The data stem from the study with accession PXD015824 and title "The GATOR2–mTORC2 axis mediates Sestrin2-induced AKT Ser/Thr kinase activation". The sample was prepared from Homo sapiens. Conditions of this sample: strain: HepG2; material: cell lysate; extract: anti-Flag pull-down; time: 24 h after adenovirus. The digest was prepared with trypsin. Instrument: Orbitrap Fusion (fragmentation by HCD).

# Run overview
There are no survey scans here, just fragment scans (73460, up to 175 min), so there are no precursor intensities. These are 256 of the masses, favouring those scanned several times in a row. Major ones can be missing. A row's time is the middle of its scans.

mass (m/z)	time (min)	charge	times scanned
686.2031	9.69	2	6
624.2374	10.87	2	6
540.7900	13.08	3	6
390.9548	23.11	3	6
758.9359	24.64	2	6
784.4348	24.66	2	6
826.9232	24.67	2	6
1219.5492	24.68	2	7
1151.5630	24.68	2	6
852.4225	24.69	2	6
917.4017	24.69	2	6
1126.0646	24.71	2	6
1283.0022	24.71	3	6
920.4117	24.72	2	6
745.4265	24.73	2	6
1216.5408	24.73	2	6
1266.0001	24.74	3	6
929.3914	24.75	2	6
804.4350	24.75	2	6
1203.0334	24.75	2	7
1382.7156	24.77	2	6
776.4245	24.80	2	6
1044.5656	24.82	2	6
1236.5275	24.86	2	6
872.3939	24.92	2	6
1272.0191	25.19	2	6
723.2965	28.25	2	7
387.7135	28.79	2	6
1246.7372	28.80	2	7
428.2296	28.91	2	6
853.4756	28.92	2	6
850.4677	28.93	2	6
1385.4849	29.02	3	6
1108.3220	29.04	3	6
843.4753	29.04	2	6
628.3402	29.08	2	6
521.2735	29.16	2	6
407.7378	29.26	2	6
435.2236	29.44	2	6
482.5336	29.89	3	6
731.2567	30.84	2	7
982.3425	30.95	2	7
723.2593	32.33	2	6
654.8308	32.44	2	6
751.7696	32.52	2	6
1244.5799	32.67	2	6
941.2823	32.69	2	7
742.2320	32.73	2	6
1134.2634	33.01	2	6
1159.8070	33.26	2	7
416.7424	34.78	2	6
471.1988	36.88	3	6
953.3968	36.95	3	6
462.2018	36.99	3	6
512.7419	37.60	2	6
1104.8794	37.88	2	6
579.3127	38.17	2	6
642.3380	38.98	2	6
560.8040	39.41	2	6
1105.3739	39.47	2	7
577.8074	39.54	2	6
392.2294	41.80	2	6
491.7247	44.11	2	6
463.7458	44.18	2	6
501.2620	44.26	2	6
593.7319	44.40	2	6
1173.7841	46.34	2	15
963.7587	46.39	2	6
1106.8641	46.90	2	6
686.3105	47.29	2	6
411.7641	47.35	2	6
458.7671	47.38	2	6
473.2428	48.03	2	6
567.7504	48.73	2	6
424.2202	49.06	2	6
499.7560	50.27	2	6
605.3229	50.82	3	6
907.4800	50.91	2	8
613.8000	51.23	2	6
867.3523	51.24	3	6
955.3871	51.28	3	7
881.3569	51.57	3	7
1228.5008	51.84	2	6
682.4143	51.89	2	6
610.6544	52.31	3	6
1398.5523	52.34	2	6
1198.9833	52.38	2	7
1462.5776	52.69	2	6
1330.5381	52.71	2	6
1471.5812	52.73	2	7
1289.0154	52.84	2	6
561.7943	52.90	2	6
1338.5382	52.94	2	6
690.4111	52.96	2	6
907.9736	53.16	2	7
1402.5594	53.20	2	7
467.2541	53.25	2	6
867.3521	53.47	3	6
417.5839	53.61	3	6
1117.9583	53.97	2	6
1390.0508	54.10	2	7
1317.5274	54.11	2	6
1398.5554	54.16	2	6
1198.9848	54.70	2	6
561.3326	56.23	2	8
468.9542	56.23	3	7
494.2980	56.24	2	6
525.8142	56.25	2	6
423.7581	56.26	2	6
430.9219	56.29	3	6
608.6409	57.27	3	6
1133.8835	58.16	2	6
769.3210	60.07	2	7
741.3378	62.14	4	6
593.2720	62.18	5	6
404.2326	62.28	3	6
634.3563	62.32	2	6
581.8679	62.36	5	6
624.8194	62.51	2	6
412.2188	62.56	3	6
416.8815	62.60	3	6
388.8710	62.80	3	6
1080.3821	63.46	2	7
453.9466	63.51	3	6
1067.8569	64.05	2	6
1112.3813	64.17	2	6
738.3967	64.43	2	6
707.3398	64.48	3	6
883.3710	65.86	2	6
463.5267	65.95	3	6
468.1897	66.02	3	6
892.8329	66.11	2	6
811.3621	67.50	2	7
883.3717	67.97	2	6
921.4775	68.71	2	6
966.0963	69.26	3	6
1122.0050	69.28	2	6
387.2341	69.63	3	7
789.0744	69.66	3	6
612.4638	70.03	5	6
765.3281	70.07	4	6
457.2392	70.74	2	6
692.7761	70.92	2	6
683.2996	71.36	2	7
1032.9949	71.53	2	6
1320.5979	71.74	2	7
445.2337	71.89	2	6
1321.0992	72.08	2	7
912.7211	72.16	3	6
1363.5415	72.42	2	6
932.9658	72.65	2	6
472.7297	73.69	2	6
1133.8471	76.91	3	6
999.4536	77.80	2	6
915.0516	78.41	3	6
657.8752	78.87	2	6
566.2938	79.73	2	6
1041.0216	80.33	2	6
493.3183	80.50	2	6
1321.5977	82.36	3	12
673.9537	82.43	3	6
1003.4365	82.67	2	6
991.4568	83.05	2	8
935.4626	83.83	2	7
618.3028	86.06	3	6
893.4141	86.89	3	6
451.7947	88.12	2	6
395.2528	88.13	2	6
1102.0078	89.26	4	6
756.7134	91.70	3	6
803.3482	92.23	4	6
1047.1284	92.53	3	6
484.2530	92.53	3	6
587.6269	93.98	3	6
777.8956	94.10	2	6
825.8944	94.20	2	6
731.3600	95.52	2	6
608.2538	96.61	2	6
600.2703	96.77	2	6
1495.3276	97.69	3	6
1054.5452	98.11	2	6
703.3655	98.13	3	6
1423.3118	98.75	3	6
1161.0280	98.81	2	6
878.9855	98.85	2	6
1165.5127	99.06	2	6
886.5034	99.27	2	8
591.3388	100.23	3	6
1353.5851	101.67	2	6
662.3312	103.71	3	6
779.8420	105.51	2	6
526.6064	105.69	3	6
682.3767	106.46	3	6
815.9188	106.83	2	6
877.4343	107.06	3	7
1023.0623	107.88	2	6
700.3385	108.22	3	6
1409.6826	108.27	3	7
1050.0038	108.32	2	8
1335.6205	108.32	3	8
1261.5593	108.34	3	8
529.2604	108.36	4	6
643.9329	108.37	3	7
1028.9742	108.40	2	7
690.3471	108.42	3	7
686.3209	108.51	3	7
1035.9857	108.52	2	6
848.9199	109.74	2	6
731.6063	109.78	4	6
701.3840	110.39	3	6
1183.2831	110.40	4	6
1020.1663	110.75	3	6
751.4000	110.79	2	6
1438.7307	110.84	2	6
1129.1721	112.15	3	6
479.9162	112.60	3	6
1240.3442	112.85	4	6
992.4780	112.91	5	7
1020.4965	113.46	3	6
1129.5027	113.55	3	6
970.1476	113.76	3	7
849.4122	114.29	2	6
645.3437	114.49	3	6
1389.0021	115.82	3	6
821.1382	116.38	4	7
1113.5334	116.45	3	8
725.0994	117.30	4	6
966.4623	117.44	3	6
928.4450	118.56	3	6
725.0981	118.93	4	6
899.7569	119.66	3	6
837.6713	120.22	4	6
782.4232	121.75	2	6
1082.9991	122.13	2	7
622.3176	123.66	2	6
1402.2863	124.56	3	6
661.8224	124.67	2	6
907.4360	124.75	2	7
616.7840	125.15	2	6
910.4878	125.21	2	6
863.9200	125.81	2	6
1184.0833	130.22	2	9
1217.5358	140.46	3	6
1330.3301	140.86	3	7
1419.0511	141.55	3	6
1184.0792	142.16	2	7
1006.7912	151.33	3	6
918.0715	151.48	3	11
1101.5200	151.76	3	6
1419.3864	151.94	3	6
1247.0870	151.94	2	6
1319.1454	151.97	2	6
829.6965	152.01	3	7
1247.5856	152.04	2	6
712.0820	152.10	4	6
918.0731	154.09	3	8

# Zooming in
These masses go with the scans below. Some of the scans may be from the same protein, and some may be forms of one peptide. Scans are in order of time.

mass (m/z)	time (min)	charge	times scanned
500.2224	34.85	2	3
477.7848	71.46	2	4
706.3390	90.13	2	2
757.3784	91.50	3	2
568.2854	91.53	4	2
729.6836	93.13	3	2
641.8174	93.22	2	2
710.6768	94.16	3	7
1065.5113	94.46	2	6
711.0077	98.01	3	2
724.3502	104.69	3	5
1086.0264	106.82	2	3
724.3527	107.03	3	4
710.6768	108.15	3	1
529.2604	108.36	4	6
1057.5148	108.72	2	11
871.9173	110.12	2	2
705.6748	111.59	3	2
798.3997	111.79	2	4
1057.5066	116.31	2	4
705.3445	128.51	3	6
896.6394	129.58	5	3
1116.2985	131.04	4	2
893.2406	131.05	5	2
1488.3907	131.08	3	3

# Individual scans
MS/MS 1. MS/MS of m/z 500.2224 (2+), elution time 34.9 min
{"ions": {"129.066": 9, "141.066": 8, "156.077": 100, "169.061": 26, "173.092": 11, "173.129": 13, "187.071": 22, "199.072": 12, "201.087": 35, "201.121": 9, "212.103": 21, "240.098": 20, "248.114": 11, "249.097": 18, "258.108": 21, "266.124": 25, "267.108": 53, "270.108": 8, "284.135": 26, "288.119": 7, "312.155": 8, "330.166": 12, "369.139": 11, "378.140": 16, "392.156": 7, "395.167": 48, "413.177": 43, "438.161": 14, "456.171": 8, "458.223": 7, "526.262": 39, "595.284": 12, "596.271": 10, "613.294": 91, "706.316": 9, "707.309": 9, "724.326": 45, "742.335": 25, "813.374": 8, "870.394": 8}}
Annotation: y1 (156.077); y2 (284.135); y3 (413.177); y4 (526.262); y5 (613.294); y6 (742.335); y7 (813.374); y8 (870.394); b2 (187.071); b3 (258.108); y2-H2O (266.124); y2-NH3 (267.108); y3-H2O (395.167); y5-H2O (595.284); y5-NH3 (596.271); y6-H2O (724.326); b2-H2O (169.061); b3-H2O (240.098); b4-H2O (369.139); b5-H2O (456.171); int. GA (129.066); int. AE-CO (173.092); int. SL-CO (173.129); int. AE (201.087); int. SL (201.121); int. AES-H2O (270.108); int. AES (288.119); int. ESL-H2O (312.155); int. ESL (330.166); int. SLEQ (458.223)
Peptide call: EGAESLEQH (0.99)

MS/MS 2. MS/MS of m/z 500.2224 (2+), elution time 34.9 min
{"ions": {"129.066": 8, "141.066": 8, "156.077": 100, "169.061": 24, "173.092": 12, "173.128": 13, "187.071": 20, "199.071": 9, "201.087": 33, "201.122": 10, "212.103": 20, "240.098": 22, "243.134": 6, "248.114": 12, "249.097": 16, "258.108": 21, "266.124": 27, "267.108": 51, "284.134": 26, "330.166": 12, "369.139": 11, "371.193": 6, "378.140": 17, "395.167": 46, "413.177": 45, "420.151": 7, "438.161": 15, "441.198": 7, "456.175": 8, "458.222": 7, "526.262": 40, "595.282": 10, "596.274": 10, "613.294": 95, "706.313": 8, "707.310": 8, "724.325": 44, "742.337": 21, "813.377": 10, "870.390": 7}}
The same precursor as scan 1 and at about the same time. Shared peaks include scan 1's y1, y2, y3, y4, y5, y6, y7 and y8.
Annotation: y1 (156.077); y2 (284.134); y3 (413.177); y4 (526.262); y5 (613.294); y6 (742.337); y7 (813.377); y8 (870.390); b2 (187.071); b3 (258.108); y2-H2O (266.124); y2-NH3 (267.108); y3-H2O (395.167); y5-H2O (595.282); y6-H2O (724.325); b2-H2O (169.061); b3-H2O (240.098); b4-H2O (369.139); b5-H2O (456.175); int. GA (129.066); int. AE-CO (173.092); int. SL-CO (173.128); int. AE (201.087); int. SL (201.122); int. LE (243.134); int. ESL (330.166); int. LEQ (371.193); int. SLEQ (458.222)
Peptide call: EGAESLEQH (0.99)

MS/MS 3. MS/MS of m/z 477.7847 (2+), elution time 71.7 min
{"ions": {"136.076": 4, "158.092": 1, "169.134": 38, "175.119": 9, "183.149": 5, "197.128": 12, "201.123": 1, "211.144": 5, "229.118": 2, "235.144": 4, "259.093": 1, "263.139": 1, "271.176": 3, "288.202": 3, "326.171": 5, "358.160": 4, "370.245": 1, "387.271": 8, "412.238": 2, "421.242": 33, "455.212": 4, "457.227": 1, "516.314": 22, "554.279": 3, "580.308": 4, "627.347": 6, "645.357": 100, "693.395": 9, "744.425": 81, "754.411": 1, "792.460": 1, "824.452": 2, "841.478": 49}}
Annotation: y1 (175.119); y2 (288.202); y3 (387.271); y4 (516.314); y5 (645.357); y6 (744.425); y7 (841.478); y7 2+ (421.242); b2 (211.144); y1-NH3 (158.092); y2-NH3 (271.176); y3-NH3 (370.245); y5-H2O (627.347); y7-NH3 (824.452); y7-H2O 2+ (412.238); a2 (183.149); int. PV-CO (169.134); int. PV (197.128); int. VE-CO (201.123); int. VE (229.118); int. EE (259.093); int. PVE (326.171); int. VEE (358.160); int. PVEE (455.212); int. VEEV (457.227); int. PVEEV (554.279)
Peptide call: IPVEEVLR (0.99)

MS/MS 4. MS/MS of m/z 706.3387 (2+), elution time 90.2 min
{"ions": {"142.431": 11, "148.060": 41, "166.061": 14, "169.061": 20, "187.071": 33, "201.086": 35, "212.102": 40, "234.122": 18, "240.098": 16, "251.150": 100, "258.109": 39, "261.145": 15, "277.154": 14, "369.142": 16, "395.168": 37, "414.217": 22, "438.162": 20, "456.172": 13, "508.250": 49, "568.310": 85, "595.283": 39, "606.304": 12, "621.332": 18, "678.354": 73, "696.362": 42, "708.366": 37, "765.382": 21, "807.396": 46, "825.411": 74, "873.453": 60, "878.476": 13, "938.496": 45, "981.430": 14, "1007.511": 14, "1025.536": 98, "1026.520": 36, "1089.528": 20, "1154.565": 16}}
Against scan 1, this peptide measures about 412.23 Da heavier. Shared peaks include scan 1's b2 and b3. Moved by the same mass: scan 1's y1 to 568.310 (y5 here), y2 to 696.362 (y6 here), y3 to 825.411 (y7 here), y4 to 938.496 (y8 here), y5 to 1025.536 (y9 here).
Annotation: y1 (148.060); y2 (261.145); y5 (568.310); y6 (696.362); y7 (825.411); y8 (938.496); y9 (1025.536); y10 (1154.565); b2 (187.071); b3 (258.109); b9 (981.430); y6-H2O (678.354); y7-H2O (807.396); y9-H2O (1007.511); b2-H2O (169.061); b3-H2O (240.098); b4-H2O (369.142); b5-H2O (456.172); int. AE (201.086); int. HL (251.150); int. EQH (395.168); int. LEQH (508.250)
Peptide call: EGAESLEQHLGLE (0.99)

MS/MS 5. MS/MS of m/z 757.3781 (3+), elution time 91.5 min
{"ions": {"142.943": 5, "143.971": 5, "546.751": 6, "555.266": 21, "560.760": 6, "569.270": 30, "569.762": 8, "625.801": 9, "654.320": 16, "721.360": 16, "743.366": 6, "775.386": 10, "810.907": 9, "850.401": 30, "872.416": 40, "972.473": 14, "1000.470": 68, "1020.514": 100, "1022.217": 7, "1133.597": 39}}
Annotation: y7 (721.360); y8 (850.401); y10 (1020.514); y11 (1133.597); b7 (743.366); b8 (872.416); b9 (1000.470); b10 2+ (569.270); b11 2+ (625.801); b12 2+ (654.320); b14 2+ (775.386); b15 2+ (810.907); b10-NH3 2+ (560.760); a9 (972.473)
Peptide call: REGAESLEQHLGLEALMSSGR (0.90)

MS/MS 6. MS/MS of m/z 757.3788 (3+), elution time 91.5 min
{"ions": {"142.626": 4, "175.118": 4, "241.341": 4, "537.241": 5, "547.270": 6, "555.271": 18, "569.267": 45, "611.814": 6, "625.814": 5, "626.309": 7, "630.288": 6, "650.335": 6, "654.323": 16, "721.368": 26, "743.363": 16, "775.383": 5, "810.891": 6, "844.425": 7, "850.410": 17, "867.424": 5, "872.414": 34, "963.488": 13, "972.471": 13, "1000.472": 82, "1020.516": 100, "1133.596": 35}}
Same precursor as scan 5 and at about the same time. The peaks in common include scan 5's b11 2+, b12 2+, b14 2+, b15 2+, y7, y8, y10 and y11.
Annotation: y1 (175.118); y5 (537.241); y6 (650.335); y7 (721.368); y8 (850.410); y9 (963.488); y10 (1020.516); y11 (1133.596); b6 (630.288); b7 (743.363); b8 (872.414); b9 (1000.472); b10 2+ (569.267); b11 2+ (625.814); b12 2+ (654.323); b14 2+ (775.383); b15 2+ (810.891); a9 (972.471)
Peptide call: REGAESLEQHLGLEALMSSGR (0.99)

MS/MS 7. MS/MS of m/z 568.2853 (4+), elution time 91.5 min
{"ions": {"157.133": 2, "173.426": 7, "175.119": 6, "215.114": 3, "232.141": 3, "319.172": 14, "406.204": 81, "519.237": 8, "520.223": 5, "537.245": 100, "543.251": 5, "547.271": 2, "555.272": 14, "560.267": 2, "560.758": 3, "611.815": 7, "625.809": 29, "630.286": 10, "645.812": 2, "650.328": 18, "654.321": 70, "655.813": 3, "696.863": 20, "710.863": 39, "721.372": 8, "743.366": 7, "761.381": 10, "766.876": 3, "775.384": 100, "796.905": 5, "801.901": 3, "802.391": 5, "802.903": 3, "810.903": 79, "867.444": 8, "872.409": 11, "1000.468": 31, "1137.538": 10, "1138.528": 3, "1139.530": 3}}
The same neutral mass as scan 5, in a different charge state and at about the same time. Recurring here: that scan's b7, b8, b9, b11 2+, b12 2+, b14 2+, b15 2+ and y7.
Annotation: y1 (175.119); y2 (232.141); y3 (319.172); y4 (406.204); y5 (537.245); y6 (650.328); y7 (721.372); b5 (543.251); b6 (630.286); b7 (743.366); b8 (872.409); b9 (1000.468); b10 (1137.538); b11 2+ (625.809); b12 2+ (654.321); b13 2+ (710.863); b14 2+ (775.384); b15 2+ (810.903); b16 2+ (867.444); y2-NH3 (215.114); y5-H2O (519.237); y5-NH3 (520.223); b10-H2O 2+ (560.267); b10-NH3 2+ (560.758); b12-NH3 2+ (645.812); b14-NH3 2+ (766.876); b15-H2O 2+ (801.901); b15-NH3 2+ (802.391)
Peptide call: REGAESLEQHLGLEALMSSGR (0.99)

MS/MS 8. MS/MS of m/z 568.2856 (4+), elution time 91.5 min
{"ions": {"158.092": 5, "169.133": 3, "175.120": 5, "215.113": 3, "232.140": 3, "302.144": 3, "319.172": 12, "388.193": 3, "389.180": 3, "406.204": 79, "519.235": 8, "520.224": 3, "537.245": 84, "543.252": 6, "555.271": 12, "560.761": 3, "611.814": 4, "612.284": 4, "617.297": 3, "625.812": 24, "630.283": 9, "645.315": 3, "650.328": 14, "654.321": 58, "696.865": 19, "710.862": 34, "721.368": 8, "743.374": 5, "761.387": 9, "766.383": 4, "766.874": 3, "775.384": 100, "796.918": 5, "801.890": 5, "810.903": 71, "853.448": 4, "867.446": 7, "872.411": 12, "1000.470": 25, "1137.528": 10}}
Same neutral mass as scan 5, at another charge and at about the same time. Recurring here: that scan's b7, b8, b9, b11 2+, b12 2+, b14 2+, b15 2+ and y7.
Annotation: y1 (175.120); y2 (232.140); y3 (319.172); y4 (406.204); y5 (537.245); y6 (650.328); y7 (721.368); b5 (543.252); b6 (630.283); b7 (743.374); b8 (872.411); b9 (1000.470); b10 (1137.528); b11 2+ (625.812); b12 2+ (654.321); b13 2+ (710.862); b14 2+ (775.384); b15 2+ (810.903); b16 2+ (867.446); y1-NH3 (158.092); y2-NH3 (215.113); y3-NH3 (302.144); y4-H2O (388.193); y4-NH3 (389.180); y5-H2O (519.235); b11-NH3 2+ (617.297); b12-H2O 2+ (645.315); b14-H2O 2+ (766.383); b14-NH3 2+ (766.874); b15-H2O 2+ (801.890)
Peptide call: REGAESLEQHLGLEALMSSGR (0.99)

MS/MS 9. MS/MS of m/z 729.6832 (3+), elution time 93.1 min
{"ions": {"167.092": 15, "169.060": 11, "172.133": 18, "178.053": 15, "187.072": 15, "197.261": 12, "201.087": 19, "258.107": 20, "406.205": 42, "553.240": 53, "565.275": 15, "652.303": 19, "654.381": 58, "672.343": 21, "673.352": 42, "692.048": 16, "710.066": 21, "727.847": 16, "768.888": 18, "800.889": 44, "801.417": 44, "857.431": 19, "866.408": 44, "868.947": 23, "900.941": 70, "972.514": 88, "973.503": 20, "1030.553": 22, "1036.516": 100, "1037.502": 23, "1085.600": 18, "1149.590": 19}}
Relative to scan 4, this peptide measures about 775.36 Da heavier. Recurring here: scan 4's b2 and b3. Shifted by that mass: scan 4's y2 to 1036.516 (y10 here).
Annotation: y4 (406.205); y5 (553.240); y8 (866.408); y10 (1036.516); y11 (1149.590); y12 2+ (672.343); y14 2+ (800.889); y15 2+ (857.431); y16 2+ (900.941); b2 (187.072); b3 (258.107); y10-CH4SO (972.514); y11-CH4SO (1085.600); y13-NH3 2+ (727.847); y14-CH4SO 2+ (768.888); y16-CH4SO 2+ (868.947); b2-H2O (169.060); int. AE (201.087); int. LEQH(+57.02) (565.275)
Peptide call: EGAESLEQH(+57.02)LGLEALM(+15.99)SSGR (0.75); or other (0.25)

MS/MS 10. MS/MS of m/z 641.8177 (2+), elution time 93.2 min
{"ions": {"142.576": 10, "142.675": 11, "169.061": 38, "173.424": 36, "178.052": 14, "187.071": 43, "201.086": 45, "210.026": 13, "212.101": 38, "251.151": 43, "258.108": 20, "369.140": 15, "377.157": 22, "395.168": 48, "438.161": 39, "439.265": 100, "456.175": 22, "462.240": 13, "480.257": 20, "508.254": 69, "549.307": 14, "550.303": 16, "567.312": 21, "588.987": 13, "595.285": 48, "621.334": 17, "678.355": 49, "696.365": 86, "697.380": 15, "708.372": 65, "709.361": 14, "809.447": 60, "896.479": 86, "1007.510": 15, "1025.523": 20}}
Relative to scan 4, the neutral mass is about 129.04 Da lighter. Shared peaks include scan 4's b2 and b3. Shifted by that mass: that scan's y5 to 439.265 (y4 here), y7 to 696.365 (y6 here), y8 to 809.447 (y7 here), y9 to 896.479 (y8 here), y10 to 1025.523 (y9 here).
Annotation: y4 (439.265); y6 (696.365); y7 (809.447); y8 (896.479); y9 (1025.523); b2 (187.071); b3 (258.108); y6-H2O (678.355); y9-H2O (1007.510); b2-H2O (169.061); b4-H2O (369.140); b5-H2O (456.175); int. AE (201.086); int. HL (251.151); int. EQH-H2O (377.157); int. EQH (395.168)
Peptide call: EGAESLEQHLGL (0.99)

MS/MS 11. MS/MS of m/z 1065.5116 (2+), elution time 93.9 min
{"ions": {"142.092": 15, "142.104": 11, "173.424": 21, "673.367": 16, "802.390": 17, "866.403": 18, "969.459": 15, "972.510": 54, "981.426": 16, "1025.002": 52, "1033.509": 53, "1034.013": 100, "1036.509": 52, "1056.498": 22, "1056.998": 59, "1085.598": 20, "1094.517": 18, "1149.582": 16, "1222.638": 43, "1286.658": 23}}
Relative to scan 4, the neutral mass is about 718.35 Da heavier. The peaks in common include that scan's b9. Shifted by that mass: that scan's y1 to 866.403 (y8 here), y5 to 1286.658 (y12 here).
Annotation: y8 (866.403); y10 (1036.509); y11 (1149.582); y12 (1286.658); b9 (981.426); b10 (1094.517); y7-CH4SO (673.367); y10-CH4SO (972.510); y11-CH4SO (1085.598); b19-H2O 2+ (969.459); precursor-CH4SO 2+ (1033.509); precursor-H2O 2+ (1056.498); precursor-NH3 2+ (1056.998); precursor-CH4SO 2+ M+1 (1034.013)
Peptide call: EGAESLEQHLGLEALM(+15.99)SSGR (0.60); or other (0.40)

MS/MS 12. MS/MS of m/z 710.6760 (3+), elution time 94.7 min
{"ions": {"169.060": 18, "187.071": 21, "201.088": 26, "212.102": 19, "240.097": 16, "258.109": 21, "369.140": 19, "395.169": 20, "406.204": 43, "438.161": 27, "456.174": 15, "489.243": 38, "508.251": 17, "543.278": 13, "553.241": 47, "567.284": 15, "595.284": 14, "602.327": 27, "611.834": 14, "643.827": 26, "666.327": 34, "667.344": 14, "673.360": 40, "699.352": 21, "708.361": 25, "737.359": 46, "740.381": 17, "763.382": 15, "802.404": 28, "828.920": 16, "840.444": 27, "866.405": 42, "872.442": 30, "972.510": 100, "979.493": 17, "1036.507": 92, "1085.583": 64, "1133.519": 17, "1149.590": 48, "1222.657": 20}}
Compared with scan 4, the neutral mass is about 718.34 Da heavier. Shared peaks include that scan's b2 and b3. Moved by the same mass: scan 4's y1 to 866.405 (y8 here), y2 to 979.493 (y9 here).
Annotation: y4 (406.204); y5 (553.241); y6 (666.327); y7 (737.359); y8 (866.405); y9 (979.493); y10 (1036.507); y11 (1149.590); y12 2+ (643.827); y15 2+ (828.920); y16 2+ (872.442); b2 (187.071); b3 (258.109); y5-CH4SO (489.243); y6-CH4SO (602.327); y7-CH4SO (673.360); y8-CH4SO (802.404); y10-CH4SO (972.510); y12-CH4SO (1222.657); y13-NH3 2+ (699.352); y14-H2O 2+ (763.382); y16-CH4SO 2+ (840.444); b2-H2O (169.060); b3-H2O (240.097); b4-H2O (369.140); b5-H2O (456.174); b11-H2O (1133.519); int. AE (201.088); int. EQH (395.169); int. LEQH (508.251)
Peptide call: EGAESLEQHLGLEALM(+15.99)SSGR (0.99)

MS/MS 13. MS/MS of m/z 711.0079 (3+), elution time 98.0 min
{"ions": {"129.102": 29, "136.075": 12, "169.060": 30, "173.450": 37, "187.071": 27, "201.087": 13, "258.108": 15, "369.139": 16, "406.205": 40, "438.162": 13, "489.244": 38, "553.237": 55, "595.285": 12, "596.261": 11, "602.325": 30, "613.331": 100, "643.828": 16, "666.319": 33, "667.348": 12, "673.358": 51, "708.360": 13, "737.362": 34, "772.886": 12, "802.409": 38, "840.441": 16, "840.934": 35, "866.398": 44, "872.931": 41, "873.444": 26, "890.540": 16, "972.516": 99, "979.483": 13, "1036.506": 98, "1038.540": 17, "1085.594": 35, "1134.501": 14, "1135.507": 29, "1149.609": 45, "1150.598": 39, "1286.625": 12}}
Compared with scan 12, the neutral mass is about 1.00 Da heavier. The peaks in common include scan 12's y5, y6, y7, y8, y9, y10, y11 and y12 2+. Moved by the same mass, divided by the ion's charge: that scan's y16 2+ to 872.931.
Annotation: y4 (406.205); y5 (553.237); y6 (666.319); y7 (737.362); y8 (866.398); y9 (979.483); y10 (1036.506); y11 (1149.609); y12 2+ (643.828); y13 2+ (708.360); y14 2+ (772.886); y16 2+ (872.931); b2 (187.071); b3 (258.108); y5-CH4SO (489.244); y6-CH4SO (602.325); y7-CH4SO (673.358); y8-CH4SO (802.409); y11-CH4SO (1085.594); y16-CH4SO 2+ (840.934); b2-H2O (169.060); b4-H2O (369.139); b11-H2O (1134.501); b11-NH3 (1135.507); int. AE (201.087)
Peptide call: EGAESLEQ(+0.98)HLGLEALM(+15.99)SSGR (0.85); or other (0.15)

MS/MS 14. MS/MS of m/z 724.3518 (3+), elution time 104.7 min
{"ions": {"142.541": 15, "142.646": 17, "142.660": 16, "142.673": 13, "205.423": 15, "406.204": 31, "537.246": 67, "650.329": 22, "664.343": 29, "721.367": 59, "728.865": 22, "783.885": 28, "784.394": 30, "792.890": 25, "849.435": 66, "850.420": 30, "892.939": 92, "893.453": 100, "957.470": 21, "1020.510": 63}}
Compared with scan 12, this peptide measures about 41.03 Da heavier. Recurring here: that scan's y4. Moved by the same mass, divided by the ion's charge: that scan's y9 to 1020.510 (y10 here), y12 2+ to 664.343, y15 2+ to 849.435, y16 2+ to 892.939.
Annotation: y4 (406.204); y5 (537.246); y6 (650.329); y7 (721.367); y8 (850.420); y10 (1020.510); y12 2+ (664.343); y14 2+ (792.890); y15 2+ (849.435); y16 2+ (892.939); y17 2+ (957.470); y14-H2O 2+ (783.885)
Peptide call: EGAESLEQH(+57.02)LGLEALMSSGR (0.70); or other (0.30)

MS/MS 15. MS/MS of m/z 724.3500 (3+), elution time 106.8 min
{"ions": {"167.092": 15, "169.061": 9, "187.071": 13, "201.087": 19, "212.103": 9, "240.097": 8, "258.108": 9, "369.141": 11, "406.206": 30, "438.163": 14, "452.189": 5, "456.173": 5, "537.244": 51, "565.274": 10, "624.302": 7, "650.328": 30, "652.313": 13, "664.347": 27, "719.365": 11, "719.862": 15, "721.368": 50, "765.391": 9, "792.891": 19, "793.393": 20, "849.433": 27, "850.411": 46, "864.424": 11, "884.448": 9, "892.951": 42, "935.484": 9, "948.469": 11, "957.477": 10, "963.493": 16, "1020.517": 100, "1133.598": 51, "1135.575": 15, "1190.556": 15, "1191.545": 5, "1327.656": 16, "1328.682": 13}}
Against scan 12, this peptide measures about 41.02 Da heavier. Recurring here: scan 12's b2, b3 and y4. Moved by the same mass, divided by the ion's charge: scan 12's y9 to 1020.517 (y10 here), y12 2+ to 664.347, y15 2+ to 849.433, y16 2+ to 892.951.
Annotation: y4 (406.206); y5 (537.244); y6 (650.328); y7 (721.368); y8 (850.411); y9 (963.493); y10 (1020.517); y11 (1133.598); y12 2+ (664.347); y14 2+ (792.891); y15 2+ (849.433); y16 2+ (892.951); y17 2+ (957.477); b2 (187.071); b3 (258.108); y13-H2O 2+ (719.365); y13-NH3 2+ (719.862); y16-NH3 2+ (884.448); y17-H2O 2+ (948.469); b2-H2O (169.061); b3-H2O (240.097); b4-H2O (369.141); b5-H2O (456.173); b11-H2O (1190.556); b12-H2O 2+ (652.313); int. AE (201.087); int. EQH(+57.02) (452.189); int. LEQH(+57.02) (565.274); y14 2+ M+1 (793.393)
Peptide call: EGAESLEQH(+57.02)LGLEALMSSGR (0.85); or other (0.15)

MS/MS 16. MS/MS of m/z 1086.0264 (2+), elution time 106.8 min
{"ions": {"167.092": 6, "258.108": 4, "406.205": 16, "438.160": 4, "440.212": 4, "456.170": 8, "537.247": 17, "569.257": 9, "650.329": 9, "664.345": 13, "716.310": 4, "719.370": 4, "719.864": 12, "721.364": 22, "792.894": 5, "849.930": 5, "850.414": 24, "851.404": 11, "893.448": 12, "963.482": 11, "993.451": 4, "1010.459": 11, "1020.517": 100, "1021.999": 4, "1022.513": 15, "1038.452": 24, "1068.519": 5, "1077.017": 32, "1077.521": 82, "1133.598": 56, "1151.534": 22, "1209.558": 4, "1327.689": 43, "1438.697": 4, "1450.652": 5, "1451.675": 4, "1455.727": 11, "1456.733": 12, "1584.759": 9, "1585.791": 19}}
The same neutral mass as scan 15, at another charge and at about the same time. The peaks in common include scan 15's y6, y7, y8, y9, y10, y11, y12 2+ and y14 2+.
Annotation: y4 (406.205); y5 (537.247); y6 (650.329); y7 (721.364); y8 (850.414); y9 (963.482); y10 (1020.517); y11 (1133.598); y12 (1327.689); y12 2+ (664.345); y13 (1455.727); y14 2+ (792.894); b3 (258.108); b7 (716.310); b9 (1038.452); b10 (1151.534); y13-NH3 (1438.697); y13-H2O 2+ (719.370); y13-NH3 2+ (719.864); b5-H2O (456.170); b6-H2O (569.257); a9 (1010.459); precursor-H2O 2+ (1077.017); precursor-NH3 2+ (1077.521); y13 M+1 (1456.733)
Peptide call: EGAESLEQH(+57.02)LGLEALMSSGR (0.90)

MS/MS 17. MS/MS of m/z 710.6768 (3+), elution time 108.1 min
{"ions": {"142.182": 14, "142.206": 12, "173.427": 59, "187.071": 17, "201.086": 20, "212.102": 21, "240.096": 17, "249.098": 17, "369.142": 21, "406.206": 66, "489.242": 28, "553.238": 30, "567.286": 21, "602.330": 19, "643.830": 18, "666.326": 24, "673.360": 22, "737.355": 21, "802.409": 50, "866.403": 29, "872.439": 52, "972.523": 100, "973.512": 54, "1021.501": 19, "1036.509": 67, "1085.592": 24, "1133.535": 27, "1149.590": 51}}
The same precursor as scan 12, but 13 min later. Shared peaks include that scan's y5, y6, y7, y8, y10, y11, y12 2+ and y16 2+.
Annotation: y4 (406.206); y5 (553.238); y6 (666.326); y7 (737.355); y8 (866.403); y10 (1036.509); y11 (1149.590); y12 2+ (643.830); y16 2+ (872.439); b2 (187.071); y5-CH4SO (489.242); y7-CH4SO (673.360); y8-CH4SO (802.409); y11-CH4SO (1085.592); b3-H2O (240.096); b4-H2O (369.142); b11-H2O (1133.535); int. AE (201.086)
Peptide call: EGAESLEQHLGLEALM(+15.99)SSGR (0.99)

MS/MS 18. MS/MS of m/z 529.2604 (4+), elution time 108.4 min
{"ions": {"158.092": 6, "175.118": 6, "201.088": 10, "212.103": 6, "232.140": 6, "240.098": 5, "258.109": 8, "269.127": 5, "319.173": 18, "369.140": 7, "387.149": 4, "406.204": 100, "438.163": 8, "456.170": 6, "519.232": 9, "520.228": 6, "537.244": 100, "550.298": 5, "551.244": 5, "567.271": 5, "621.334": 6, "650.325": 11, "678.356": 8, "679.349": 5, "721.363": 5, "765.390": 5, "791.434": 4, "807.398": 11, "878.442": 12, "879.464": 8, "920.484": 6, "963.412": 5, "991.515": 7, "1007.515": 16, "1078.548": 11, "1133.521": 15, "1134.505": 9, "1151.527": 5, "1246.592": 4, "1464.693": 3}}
Relative to scan 15, this peptide measures about 57.02 Da lighter. Shared peaks include that scan's b3, y4, y5, y6 and y7.
Annotation: y1 (175.118); y2 (232.140); y3 (319.173); y4 (406.204); y5 (537.244); y5 2+ (269.127); y6 (650.325); y7 (721.363); b3 (258.109); b4 (387.149); b11 (1151.527); b14 (1464.693); y1-NH3 (158.092); y5-H2O (519.232); b3-H2O (240.098); b4-H2O (369.140); b5-H2O (456.170); b9-H2O (963.412); b11-H2O (1133.521); b11-NH3 (1134.505); b11-H2O 2+ (567.271); b12-H2O (1246.592); int. AE (201.088)
Peptide call: EGAESLEQHLGLEALMSSGR (0.99)

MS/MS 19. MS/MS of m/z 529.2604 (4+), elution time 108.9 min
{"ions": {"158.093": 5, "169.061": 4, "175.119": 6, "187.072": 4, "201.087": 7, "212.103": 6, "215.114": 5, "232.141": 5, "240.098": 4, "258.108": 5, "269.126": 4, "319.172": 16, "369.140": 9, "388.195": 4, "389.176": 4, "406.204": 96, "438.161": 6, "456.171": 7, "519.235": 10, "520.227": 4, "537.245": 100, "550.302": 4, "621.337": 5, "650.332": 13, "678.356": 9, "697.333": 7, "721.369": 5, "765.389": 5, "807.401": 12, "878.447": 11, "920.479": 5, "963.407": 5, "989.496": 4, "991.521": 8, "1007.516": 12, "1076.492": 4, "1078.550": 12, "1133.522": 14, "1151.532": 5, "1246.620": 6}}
Same precursor as scan 18. The peaks in common include scan 18's y1, y2, y3, y4, y5, y5 2+, y6 and y7.
Annotation: y1 (175.119); y2 (232.141); y3 (319.172); y4 (406.204); y5 (537.245); y5 2+ (269.126); y6 (650.332); y7 (721.369); b2 (187.072); b3 (258.108); b11 (1151.532); b13 2+ (697.333); y1-NH3 (158.093); y2-NH3 (215.114); y4-H2O (388.195); y4-NH3 (389.176); y5-H2O (519.235); b2-H2O (169.061); b3-H2O (240.098); b4-H2O (369.140); b5-H2O (456.171); b10-H2O (1076.492); b11-H2O (1133.522); int. AE (201.087)
Peptide call: EGAESLEQHLGLEALMSSGR (0.99)

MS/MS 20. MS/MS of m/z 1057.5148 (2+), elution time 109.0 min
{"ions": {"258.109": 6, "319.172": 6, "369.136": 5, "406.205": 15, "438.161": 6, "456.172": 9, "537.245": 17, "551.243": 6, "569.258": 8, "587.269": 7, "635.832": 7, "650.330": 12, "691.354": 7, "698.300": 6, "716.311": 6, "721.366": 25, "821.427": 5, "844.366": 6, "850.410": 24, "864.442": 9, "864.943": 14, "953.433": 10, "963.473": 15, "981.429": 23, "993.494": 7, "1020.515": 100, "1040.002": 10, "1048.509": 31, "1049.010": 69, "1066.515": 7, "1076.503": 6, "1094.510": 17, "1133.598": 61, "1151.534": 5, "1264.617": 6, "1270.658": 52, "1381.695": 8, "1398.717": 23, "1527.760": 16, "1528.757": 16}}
The same neutral mass as scan 18, in a different charge state. Shared peaks include scan 18's b3, b11, y3, y4, y5, y6 and y7.
Annotation: y3 (319.172); y4 (406.205); y5 (537.245); y6 (650.330); y7 (721.366); y8 (850.410); y10 (1020.515); y11 (1133.598); y12 (1270.658); y12 2+ (635.832); y13 (1398.717); y14 (1527.760); y16 2+ (864.442); b3 (258.109); b6 (587.269); b7 (716.311); b8 (844.366); b9 (981.429); b10 (1094.510); b11 (1151.534); b12 (1264.617); y13-NH3 (1381.695); y13-NH3 2+ (691.354); b5-H2O (456.172); b6-H2O (569.258); b7-H2O (698.300); b10-H2O (1076.503); a9 (953.433); a10 (1066.515); precursor-H2O 2+ (1048.509); precursor-NH3 2+ (1049.010); y16 2+ M+1 (864.943); y14 M+1 (1528.757)
Peptide call: EGAESLEQHLGLEALMSSGR (0.99)

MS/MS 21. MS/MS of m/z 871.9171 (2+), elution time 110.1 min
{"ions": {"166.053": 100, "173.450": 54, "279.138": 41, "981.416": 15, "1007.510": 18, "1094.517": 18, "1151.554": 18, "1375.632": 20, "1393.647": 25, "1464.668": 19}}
Against scan 18, this peptide measures about 371.19 Da lighter. The peaks in common include that scan's b14. Shifted by that mass: that scan's y5 to 166.053 (y1 here), y6 to 279.138 (y2 here).
Annotation: y1 (166.053); y2 (279.138); b9 (981.416); b10 (1094.517); b11 (1151.554); b13 (1393.647); b14 (1464.668); b13-H2O (1375.632)
Peptide call: EGAESLEQHLGLEALM(+15.99) (0.90)

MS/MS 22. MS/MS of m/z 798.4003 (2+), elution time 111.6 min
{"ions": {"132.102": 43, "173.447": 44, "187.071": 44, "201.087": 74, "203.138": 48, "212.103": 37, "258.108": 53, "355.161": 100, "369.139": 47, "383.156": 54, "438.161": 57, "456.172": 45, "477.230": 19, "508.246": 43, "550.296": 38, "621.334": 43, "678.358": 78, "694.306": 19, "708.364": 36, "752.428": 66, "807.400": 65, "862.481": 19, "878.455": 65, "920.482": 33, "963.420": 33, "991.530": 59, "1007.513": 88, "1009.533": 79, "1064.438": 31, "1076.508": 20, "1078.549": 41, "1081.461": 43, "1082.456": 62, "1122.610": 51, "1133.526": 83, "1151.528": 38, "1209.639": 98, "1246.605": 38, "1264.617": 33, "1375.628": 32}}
Relative to scan 4, this peptide measures about 184.12 Da heavier. The peaks in common include scan 4's b2 and b3. Moved by the same mass: that scan's y5 to 752.428 (y7 here), y7 to 1009.533 (y9 here), y8 to 1122.610 (y10 here), y9 to 1209.639 (y11 here).
Annotation: y1 (132.102); y2 (203.138); y7 (752.428); y9 (1009.533); y10 (1122.610); y11 (1209.639); b2 (187.071); b3 (258.108); b11 (1151.528); b12 (1264.617); y8-H2O (862.481); b4-H2O (369.139); b5-H2O (456.172); b9-H2O (963.420); b11-H2O (1133.526); b12-H2O (1246.605); int. AE (201.087); int. LEQH (508.246)
Peptide call: EGAESLEQHLGLEAL (0.99)

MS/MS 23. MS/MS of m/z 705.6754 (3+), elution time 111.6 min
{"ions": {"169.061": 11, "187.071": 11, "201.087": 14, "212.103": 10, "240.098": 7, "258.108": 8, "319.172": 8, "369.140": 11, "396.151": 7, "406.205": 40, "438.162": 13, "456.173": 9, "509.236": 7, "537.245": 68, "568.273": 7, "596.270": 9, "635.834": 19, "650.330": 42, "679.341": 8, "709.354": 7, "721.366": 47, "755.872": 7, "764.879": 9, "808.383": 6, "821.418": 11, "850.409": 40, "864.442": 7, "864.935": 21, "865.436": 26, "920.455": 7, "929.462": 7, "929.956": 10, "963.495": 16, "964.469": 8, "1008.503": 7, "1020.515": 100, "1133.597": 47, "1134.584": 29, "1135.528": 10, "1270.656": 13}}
Against scan 20, this peptide measures about 0.99 Da heavier. Shared peaks include that scan's y5, y6, y7, y8, y10, y11, y12 and y12 2+. Moved by the same mass, divided by the ion's charge: that scan's y16 2+ to 864.935.
Annotation: y3 (319.172); y4 (406.205); y5 (537.245); y6 (650.330); y7 (721.366); y8 (850.409); y9 (963.495); y10 (1020.515); y11 (1133.597); y12 (1270.656); y12 2+ (635.834); y14 2+ (764.879); y15 2+ (821.418); y16 2+ (864.935); y17 2+ (929.462); b2 (187.071); b3 (258.108); y14-H2O 2+ (755.872); y17-H2O 2+ (920.455); b2-H2O (169.061); b3-H2O (240.098); b4-H2O (369.140); b5-H2O (456.173); int. AE (201.087); int. EQ(+0.98)H (396.151); int. LEQ(+0.98)H (509.236); y16 2+ M+1 (865.436); y17 2+ M+1 (929.956)
Peptide call: EGAESLEQ(+0.98)HLGLEALMSSGR (0.95)

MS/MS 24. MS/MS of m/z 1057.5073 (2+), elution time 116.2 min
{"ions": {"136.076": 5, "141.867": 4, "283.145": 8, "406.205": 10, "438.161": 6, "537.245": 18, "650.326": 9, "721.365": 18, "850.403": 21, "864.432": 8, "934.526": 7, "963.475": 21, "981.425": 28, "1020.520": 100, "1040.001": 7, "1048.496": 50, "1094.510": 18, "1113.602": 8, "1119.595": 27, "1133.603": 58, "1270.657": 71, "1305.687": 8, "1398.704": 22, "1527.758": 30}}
The same neutral mass as scan 18, in a different charge state, but 8 min later. The peaks in common include scan 18's y4, y5, y6 and y7.
Annotation: y4 (406.205); y5 (537.245); y6 (650.326); y7 (721.365); y8 (850.403); y9 (963.475); y10 (1020.520); y11 (1133.603); y12 (1270.657); y13 (1398.704); y14 (1527.758); y16 2+ (864.432); b9 (981.425); b10 (1094.510); precursor-H2O 2+ (1048.496)
Peptide call: EGAESLEQHLGLEALMSSGR (0.90)

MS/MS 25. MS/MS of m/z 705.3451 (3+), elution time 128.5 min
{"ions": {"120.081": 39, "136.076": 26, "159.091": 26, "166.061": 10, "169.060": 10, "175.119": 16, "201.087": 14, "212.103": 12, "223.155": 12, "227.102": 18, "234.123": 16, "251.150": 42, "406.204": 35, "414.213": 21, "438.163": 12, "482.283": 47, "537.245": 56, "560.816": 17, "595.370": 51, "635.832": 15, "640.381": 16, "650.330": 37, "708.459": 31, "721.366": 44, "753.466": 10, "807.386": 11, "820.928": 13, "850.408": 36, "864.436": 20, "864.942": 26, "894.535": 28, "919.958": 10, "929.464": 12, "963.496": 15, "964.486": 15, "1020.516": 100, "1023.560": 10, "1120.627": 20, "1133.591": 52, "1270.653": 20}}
Same neutral mass as scan 18, at another charge, but 20 min later. Shared peaks include that scan's y1, y4, y5, y6 and y7.
Annotation: y1 (175.119); y4 (406.204); y5 (537.245); y6 (650.330); y7 (721.366); y8 (850.408); y9 (963.496); y10 (1020.516); y11 (1133.591); y12 (1270.653); y12 2+ (635.832); y15 2+ (820.928); y16 2+ (864.436); y18 2+ (964.486); y17-H2O 2+ (919.958); b2-H2O (169.060); int. AE (201.087); int. HL-CO (223.155); int. HL (251.150); y16 2+ M+1 (864.942)
Peptide call: EGAESLEQHLGLEALMSSGR (0.99)

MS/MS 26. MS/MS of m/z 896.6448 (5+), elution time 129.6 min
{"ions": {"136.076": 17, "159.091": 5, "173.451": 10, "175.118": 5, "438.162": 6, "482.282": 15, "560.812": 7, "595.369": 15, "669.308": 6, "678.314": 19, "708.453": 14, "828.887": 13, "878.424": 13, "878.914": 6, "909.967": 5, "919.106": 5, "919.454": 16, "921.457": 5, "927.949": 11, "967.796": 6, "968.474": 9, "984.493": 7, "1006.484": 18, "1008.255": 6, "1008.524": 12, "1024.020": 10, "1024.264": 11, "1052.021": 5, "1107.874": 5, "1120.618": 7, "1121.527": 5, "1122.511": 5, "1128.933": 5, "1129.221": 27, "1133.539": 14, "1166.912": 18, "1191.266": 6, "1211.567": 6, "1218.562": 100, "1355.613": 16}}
Annotation: y1 (175.118); y7 (1006.484); y8 (1121.527); y9 (1218.562); y10 (1355.613); y10 2+ (678.314); y13 2+ (828.887); y14 2+ (878.424); y15 2+ (927.949); y25 3+ (967.796); y10-H2O 2+ (669.308); y15-NH3 2+ (919.454); b11-H2O (1133.539); b23-H2O 2+ (1211.567); imm. Y (136.076); imm. W (159.091)
Peptide call: EGAESLEQHLGLEALM(+15.99)SSGRVDNLAVVMGLHPDYFTSFWR selected as M+1 (0.55); or other (0.45)

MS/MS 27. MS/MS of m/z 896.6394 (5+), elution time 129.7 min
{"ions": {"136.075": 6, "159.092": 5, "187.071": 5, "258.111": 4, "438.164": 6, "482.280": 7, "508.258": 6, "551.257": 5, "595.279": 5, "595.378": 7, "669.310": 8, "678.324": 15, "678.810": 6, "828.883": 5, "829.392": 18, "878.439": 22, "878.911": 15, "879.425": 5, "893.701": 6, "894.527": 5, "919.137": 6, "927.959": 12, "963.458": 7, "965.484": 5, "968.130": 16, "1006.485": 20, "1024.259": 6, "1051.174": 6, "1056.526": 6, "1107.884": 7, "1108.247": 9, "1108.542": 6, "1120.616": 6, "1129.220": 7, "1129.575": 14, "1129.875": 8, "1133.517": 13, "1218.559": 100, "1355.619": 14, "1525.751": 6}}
Annotation: y3 (508.258); y7 (1006.485); y9 (1218.559); y10 (1355.619); y10 2+ (678.324); y12 (1525.751); y13 2+ (828.883); y15 2+ (927.959); y16 2+ (963.458); b2 (187.071); b3 (258.111); b20 2+ (1056.526); y10-H2O 2+ (669.310); b11-H2O (1133.517); imm. Y (136.075); imm. W (159.092)
Peptide call: EGAESLEQHLGLEALM(+15.99)SSGRVDNLAVVMGLHPDYFTSFWR selected as M+1 (0.85); or other (0.15)

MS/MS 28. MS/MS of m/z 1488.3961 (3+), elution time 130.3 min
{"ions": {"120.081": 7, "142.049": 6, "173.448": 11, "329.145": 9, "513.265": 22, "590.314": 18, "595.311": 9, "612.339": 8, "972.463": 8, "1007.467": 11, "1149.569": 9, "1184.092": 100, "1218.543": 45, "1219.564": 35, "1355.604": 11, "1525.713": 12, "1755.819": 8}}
Annotation: y9 (1218.543); y10 (1355.604); y12 (1525.713); y14 (1755.819); y20 2+ (1184.092); int. VDN (329.145); imm. F (120.081)
Peptide call: EGAESLEQHLGLEALMSSGRVDNLAVVMGLHPDYFTSFWR selected as M+1 (0.60); or other (0.40)

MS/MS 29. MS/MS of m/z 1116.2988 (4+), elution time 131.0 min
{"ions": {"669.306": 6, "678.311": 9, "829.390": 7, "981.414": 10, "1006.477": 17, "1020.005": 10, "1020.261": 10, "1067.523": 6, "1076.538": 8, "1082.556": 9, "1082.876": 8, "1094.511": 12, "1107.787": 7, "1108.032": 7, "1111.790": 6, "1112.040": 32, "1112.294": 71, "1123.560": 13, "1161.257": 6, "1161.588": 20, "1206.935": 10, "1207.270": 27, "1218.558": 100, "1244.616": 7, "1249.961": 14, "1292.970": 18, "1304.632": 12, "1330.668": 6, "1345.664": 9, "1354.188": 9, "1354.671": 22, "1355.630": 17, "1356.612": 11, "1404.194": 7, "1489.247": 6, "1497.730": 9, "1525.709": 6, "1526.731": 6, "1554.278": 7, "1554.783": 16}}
Annotation: y7 (1006.477); y9 (1218.558); y10 (1355.630); y10 2+ (678.311); y12 (1525.709); y17 2+ (1020.005); y30 3+ (1123.560); y31 3+ (1161.257); y32 3+ (1206.935); b9 (981.414); b10 (1094.511); b25 2+ (1304.632); b26 2+ (1354.188); b29 2+ (1497.730); b30 2+ (1554.278); b34 3+ (1207.270); y10-H2O 2+ (669.306); y27-NH3 2+ (1526.731); b26-NH3 2+ (1345.664); b29-NH3 2+ (1489.247); precursor-H2O 4+ (1111.790); precursor-NH3 4+ (1112.040); precursor-NH3 4+ M+1 (1112.294); y31 3+ M+1 (1161.588); b30 2+ M+1 (1554.783)
Peptide call: EGAESLEQHLGLEALMSSGRVDNLAVVMGLHPDYFTSFWR (0.90)

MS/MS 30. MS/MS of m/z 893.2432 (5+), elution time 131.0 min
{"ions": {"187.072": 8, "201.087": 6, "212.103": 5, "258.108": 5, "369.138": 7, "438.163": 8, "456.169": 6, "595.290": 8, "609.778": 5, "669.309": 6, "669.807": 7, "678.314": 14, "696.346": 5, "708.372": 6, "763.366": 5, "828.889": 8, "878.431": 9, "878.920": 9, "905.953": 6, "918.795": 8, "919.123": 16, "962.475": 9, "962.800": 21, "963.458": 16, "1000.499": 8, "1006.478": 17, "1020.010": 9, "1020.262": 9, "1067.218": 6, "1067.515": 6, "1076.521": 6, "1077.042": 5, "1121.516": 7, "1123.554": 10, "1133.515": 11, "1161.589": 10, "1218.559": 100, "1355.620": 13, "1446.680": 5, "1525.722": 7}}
The same neutral mass as scan 29, at another charge and at about the same time. Recurring here: scan 29's y7, y9, y10, y10 2+, y12, y17 2+ and y30 3+.
Annotation: y4 (595.290); y5 (696.346); y7 (1006.478); y8 (1121.516); y9 (1218.559); y9 2+ (609.778); y10 (1355.620); y10 2+ (678.314); y12 (1525.722); y12 2+ (763.366); y13 2+ (828.889); y14 2+ (878.431); y16 2+ (963.458); y17 2+ (1020.010); y18 2+ (1077.042); y24 3+ (918.795); y25 3+ (962.475); y30 3+ (1123.554); b2 (187.072); b3 (258.108); y10-H2O 2+ (669.309); y10-NH3 2+ (669.807); b4-H2O (369.138); b5-H2O (456.169); b10-H2O (1076.521); b11-H2O (1133.515); b14-H2O (1446.680); int. AE (201.087); y24 3+ M+1 (919.123)
Peptide call: EGAESLEQHLGLEALMSSGRVDNLAVVMGLHPDYFTSFWR (0.90)

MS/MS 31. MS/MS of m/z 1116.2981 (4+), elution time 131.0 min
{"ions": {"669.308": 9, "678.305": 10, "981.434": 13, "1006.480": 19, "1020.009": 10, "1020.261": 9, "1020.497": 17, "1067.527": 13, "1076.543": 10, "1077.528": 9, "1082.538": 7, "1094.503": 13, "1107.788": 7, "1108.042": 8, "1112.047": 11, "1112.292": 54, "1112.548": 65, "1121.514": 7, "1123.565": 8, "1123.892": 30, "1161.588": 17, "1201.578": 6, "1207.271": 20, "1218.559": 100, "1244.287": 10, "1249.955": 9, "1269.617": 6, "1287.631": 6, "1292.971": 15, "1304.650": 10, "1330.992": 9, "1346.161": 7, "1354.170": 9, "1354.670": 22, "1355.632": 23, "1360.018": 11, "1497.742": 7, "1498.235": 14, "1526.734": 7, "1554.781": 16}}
The same precursor as scan 29 and at about the same time. Recurring here: scan 29's b29 2+, b34 3+, y7, y9, y10, y10 2+, y17 2+ and y30 3+.
Annotation: y7 (1006.480); y8 (1121.514); y9 (1218.559); y10 (1355.632); y10 2+ (678.305); y17 2+ (1020.009); y30 3+ (1123.565); b9 (981.434); b10 (1094.503); b25 2+ (1304.650); b26 2+ (1354.170); b29 2+ (1497.742); b34 3+ (1207.271); y10-H2O 2+ (669.308); y27-NH3 2+ (1526.734); precursor-NH3 4+ (1112.047); precursor-NH3 4+ M+1 (1112.292); precursor-NH3 4+ M+2 (1112.548); y30 3+ M+1 (1123.892); b26 2+ M+1 (1354.670); b29 2+ M+1 (1498.235)
Peptide call: EGAESLEQHLGLEALMSSGRVDNLAVVMGLHPDYFTSFWR (0.90)

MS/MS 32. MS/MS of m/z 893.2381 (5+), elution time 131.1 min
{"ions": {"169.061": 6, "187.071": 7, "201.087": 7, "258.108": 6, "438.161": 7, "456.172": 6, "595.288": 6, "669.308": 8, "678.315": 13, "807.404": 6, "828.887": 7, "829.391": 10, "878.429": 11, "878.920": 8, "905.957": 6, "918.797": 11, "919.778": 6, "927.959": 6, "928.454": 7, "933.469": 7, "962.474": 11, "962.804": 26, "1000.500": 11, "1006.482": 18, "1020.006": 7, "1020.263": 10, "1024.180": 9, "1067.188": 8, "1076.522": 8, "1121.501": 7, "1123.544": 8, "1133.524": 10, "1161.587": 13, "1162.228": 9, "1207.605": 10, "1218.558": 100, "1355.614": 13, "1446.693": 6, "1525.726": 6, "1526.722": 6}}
Same neutral mass as scan 31, at another charge and at about the same time. Shared peaks include that scan's y7, y8, y9, y10, y10 2+, y17 2+ and y30 3+.
Annotation: y4 (595.288); y7 (1006.482); y8 (1121.501); y9 (1218.558); y10 (1355.614); y10 2+ (678.315); y12 (1525.726); y13 2+ (828.887); y14 2+ (878.429); y15 2+ (927.959); y17 2+ (1020.006); y24 3+ (918.797); y25 3+ (962.474); y30 3+ (1123.544); b2 (187.071); b3 (258.108); y10-H2O 2+ (669.308); y27-NH3 2+ (1526.722); b2-H2O (169.061); b5-H2O (456.172); b11-H2O (1133.524); b14-H2O (1446.693); int. AE (201.087); y13 2+ M+1 (829.391); y15 2+ M+1 (928.454); y25 3+ M+1 (962.804)
Peptide call: EGAESLEQHLGLEALMSSGRVDNLAVVMGLHPDYFTSFWR (0.90)

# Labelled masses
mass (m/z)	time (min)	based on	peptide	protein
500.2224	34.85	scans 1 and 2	EGAESLEQH	SESN2
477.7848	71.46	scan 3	IPVEEVLR	SESN2
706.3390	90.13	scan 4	EGAESLEQHLGLE	SESN2
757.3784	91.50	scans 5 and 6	REGAESLEQHLGLEALMSSGR	SESN2
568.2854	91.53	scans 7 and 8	REGAESLEQHLGLEALMSSGR	SESN2
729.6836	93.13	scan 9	EGAESLEQH(+57.02)LGLEALM(+15.99)SSGR (uncertain)	SESN2, if the peptide is right
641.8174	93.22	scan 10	EGAESLEQHLGL	SESN2
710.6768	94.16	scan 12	EGAESLEQHLGLEALM(+15.99)SSGR	SESN2
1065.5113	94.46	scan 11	EGAESLEQHLGLEALM(+15.99)SSGR (uncertain)	SESN2, if the peptide is right
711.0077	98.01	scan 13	EGAESLEQ(+0.98)HLGLEALM(+15.99)SSGR	SESN2
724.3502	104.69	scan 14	EGAESLEQH(+57.02)LGLEALMSSGR (uncertain)	SESN2, if the peptide is right
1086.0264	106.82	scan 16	EGAESLEQH(+57.02)LGLEALMSSGR	SESN2
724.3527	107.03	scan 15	EGAESLEQH(+57.02)LGLEALMSSGR	SESN2
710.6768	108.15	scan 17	EGAESLEQHLGLEALM(+15.99)SSGR	SESN2
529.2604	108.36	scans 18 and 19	EGAESLEQHLGLEALMSSGR	SESN2
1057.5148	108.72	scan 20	EGAESLEQHLGLEALMSSGR	SESN2
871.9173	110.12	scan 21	EGAESLEQHLGLEALM(+15.99)	SESN2
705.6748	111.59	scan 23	EGAESLEQ(+0.98)HLGLEALMSSGR	SESN2
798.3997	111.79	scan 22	EGAESLEQHLGLEAL	SESN2
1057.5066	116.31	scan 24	EGAESLEQHLGLEALMSSGR	SESN2
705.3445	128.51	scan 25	EGAESLEQHLGLEALMSSGR	SESN2
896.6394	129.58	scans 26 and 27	EGAESLEQHLGLEALM(+15.99)SSGRVDNLAVVMGLHPDYFTSFWR selected as M+1	SESN2
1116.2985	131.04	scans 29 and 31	EGAESLEQHLGLEALMSSGRVDNLAVVMGLHPDYFTSFWR	SESN2
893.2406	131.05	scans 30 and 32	EGAESLEQHLGLEALMSSGRVDNLAVVMGLHPDYFTSFWR	SESN2
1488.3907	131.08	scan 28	EGAESLEQHLGLEALMSSGRVDNLAVVMGLHPDYFTSFWR selected as M+1 (uncertain)	SESN2, if the peptide is right

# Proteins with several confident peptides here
- Scans 1, 2, 3, 4, 5, 6, 7, 8, 10, 12, 13, 15, 16, 17, 18, 19, 20, 21, 22, 23, 24, 25, 27, 29, 30, 31 and 32: 9 peptides of Sestrin-2 (SESN2, P58004). These scans cover residues 48-95 of its 480 residues. Scans 9, 11, 14, 26 and 28 may belong here too.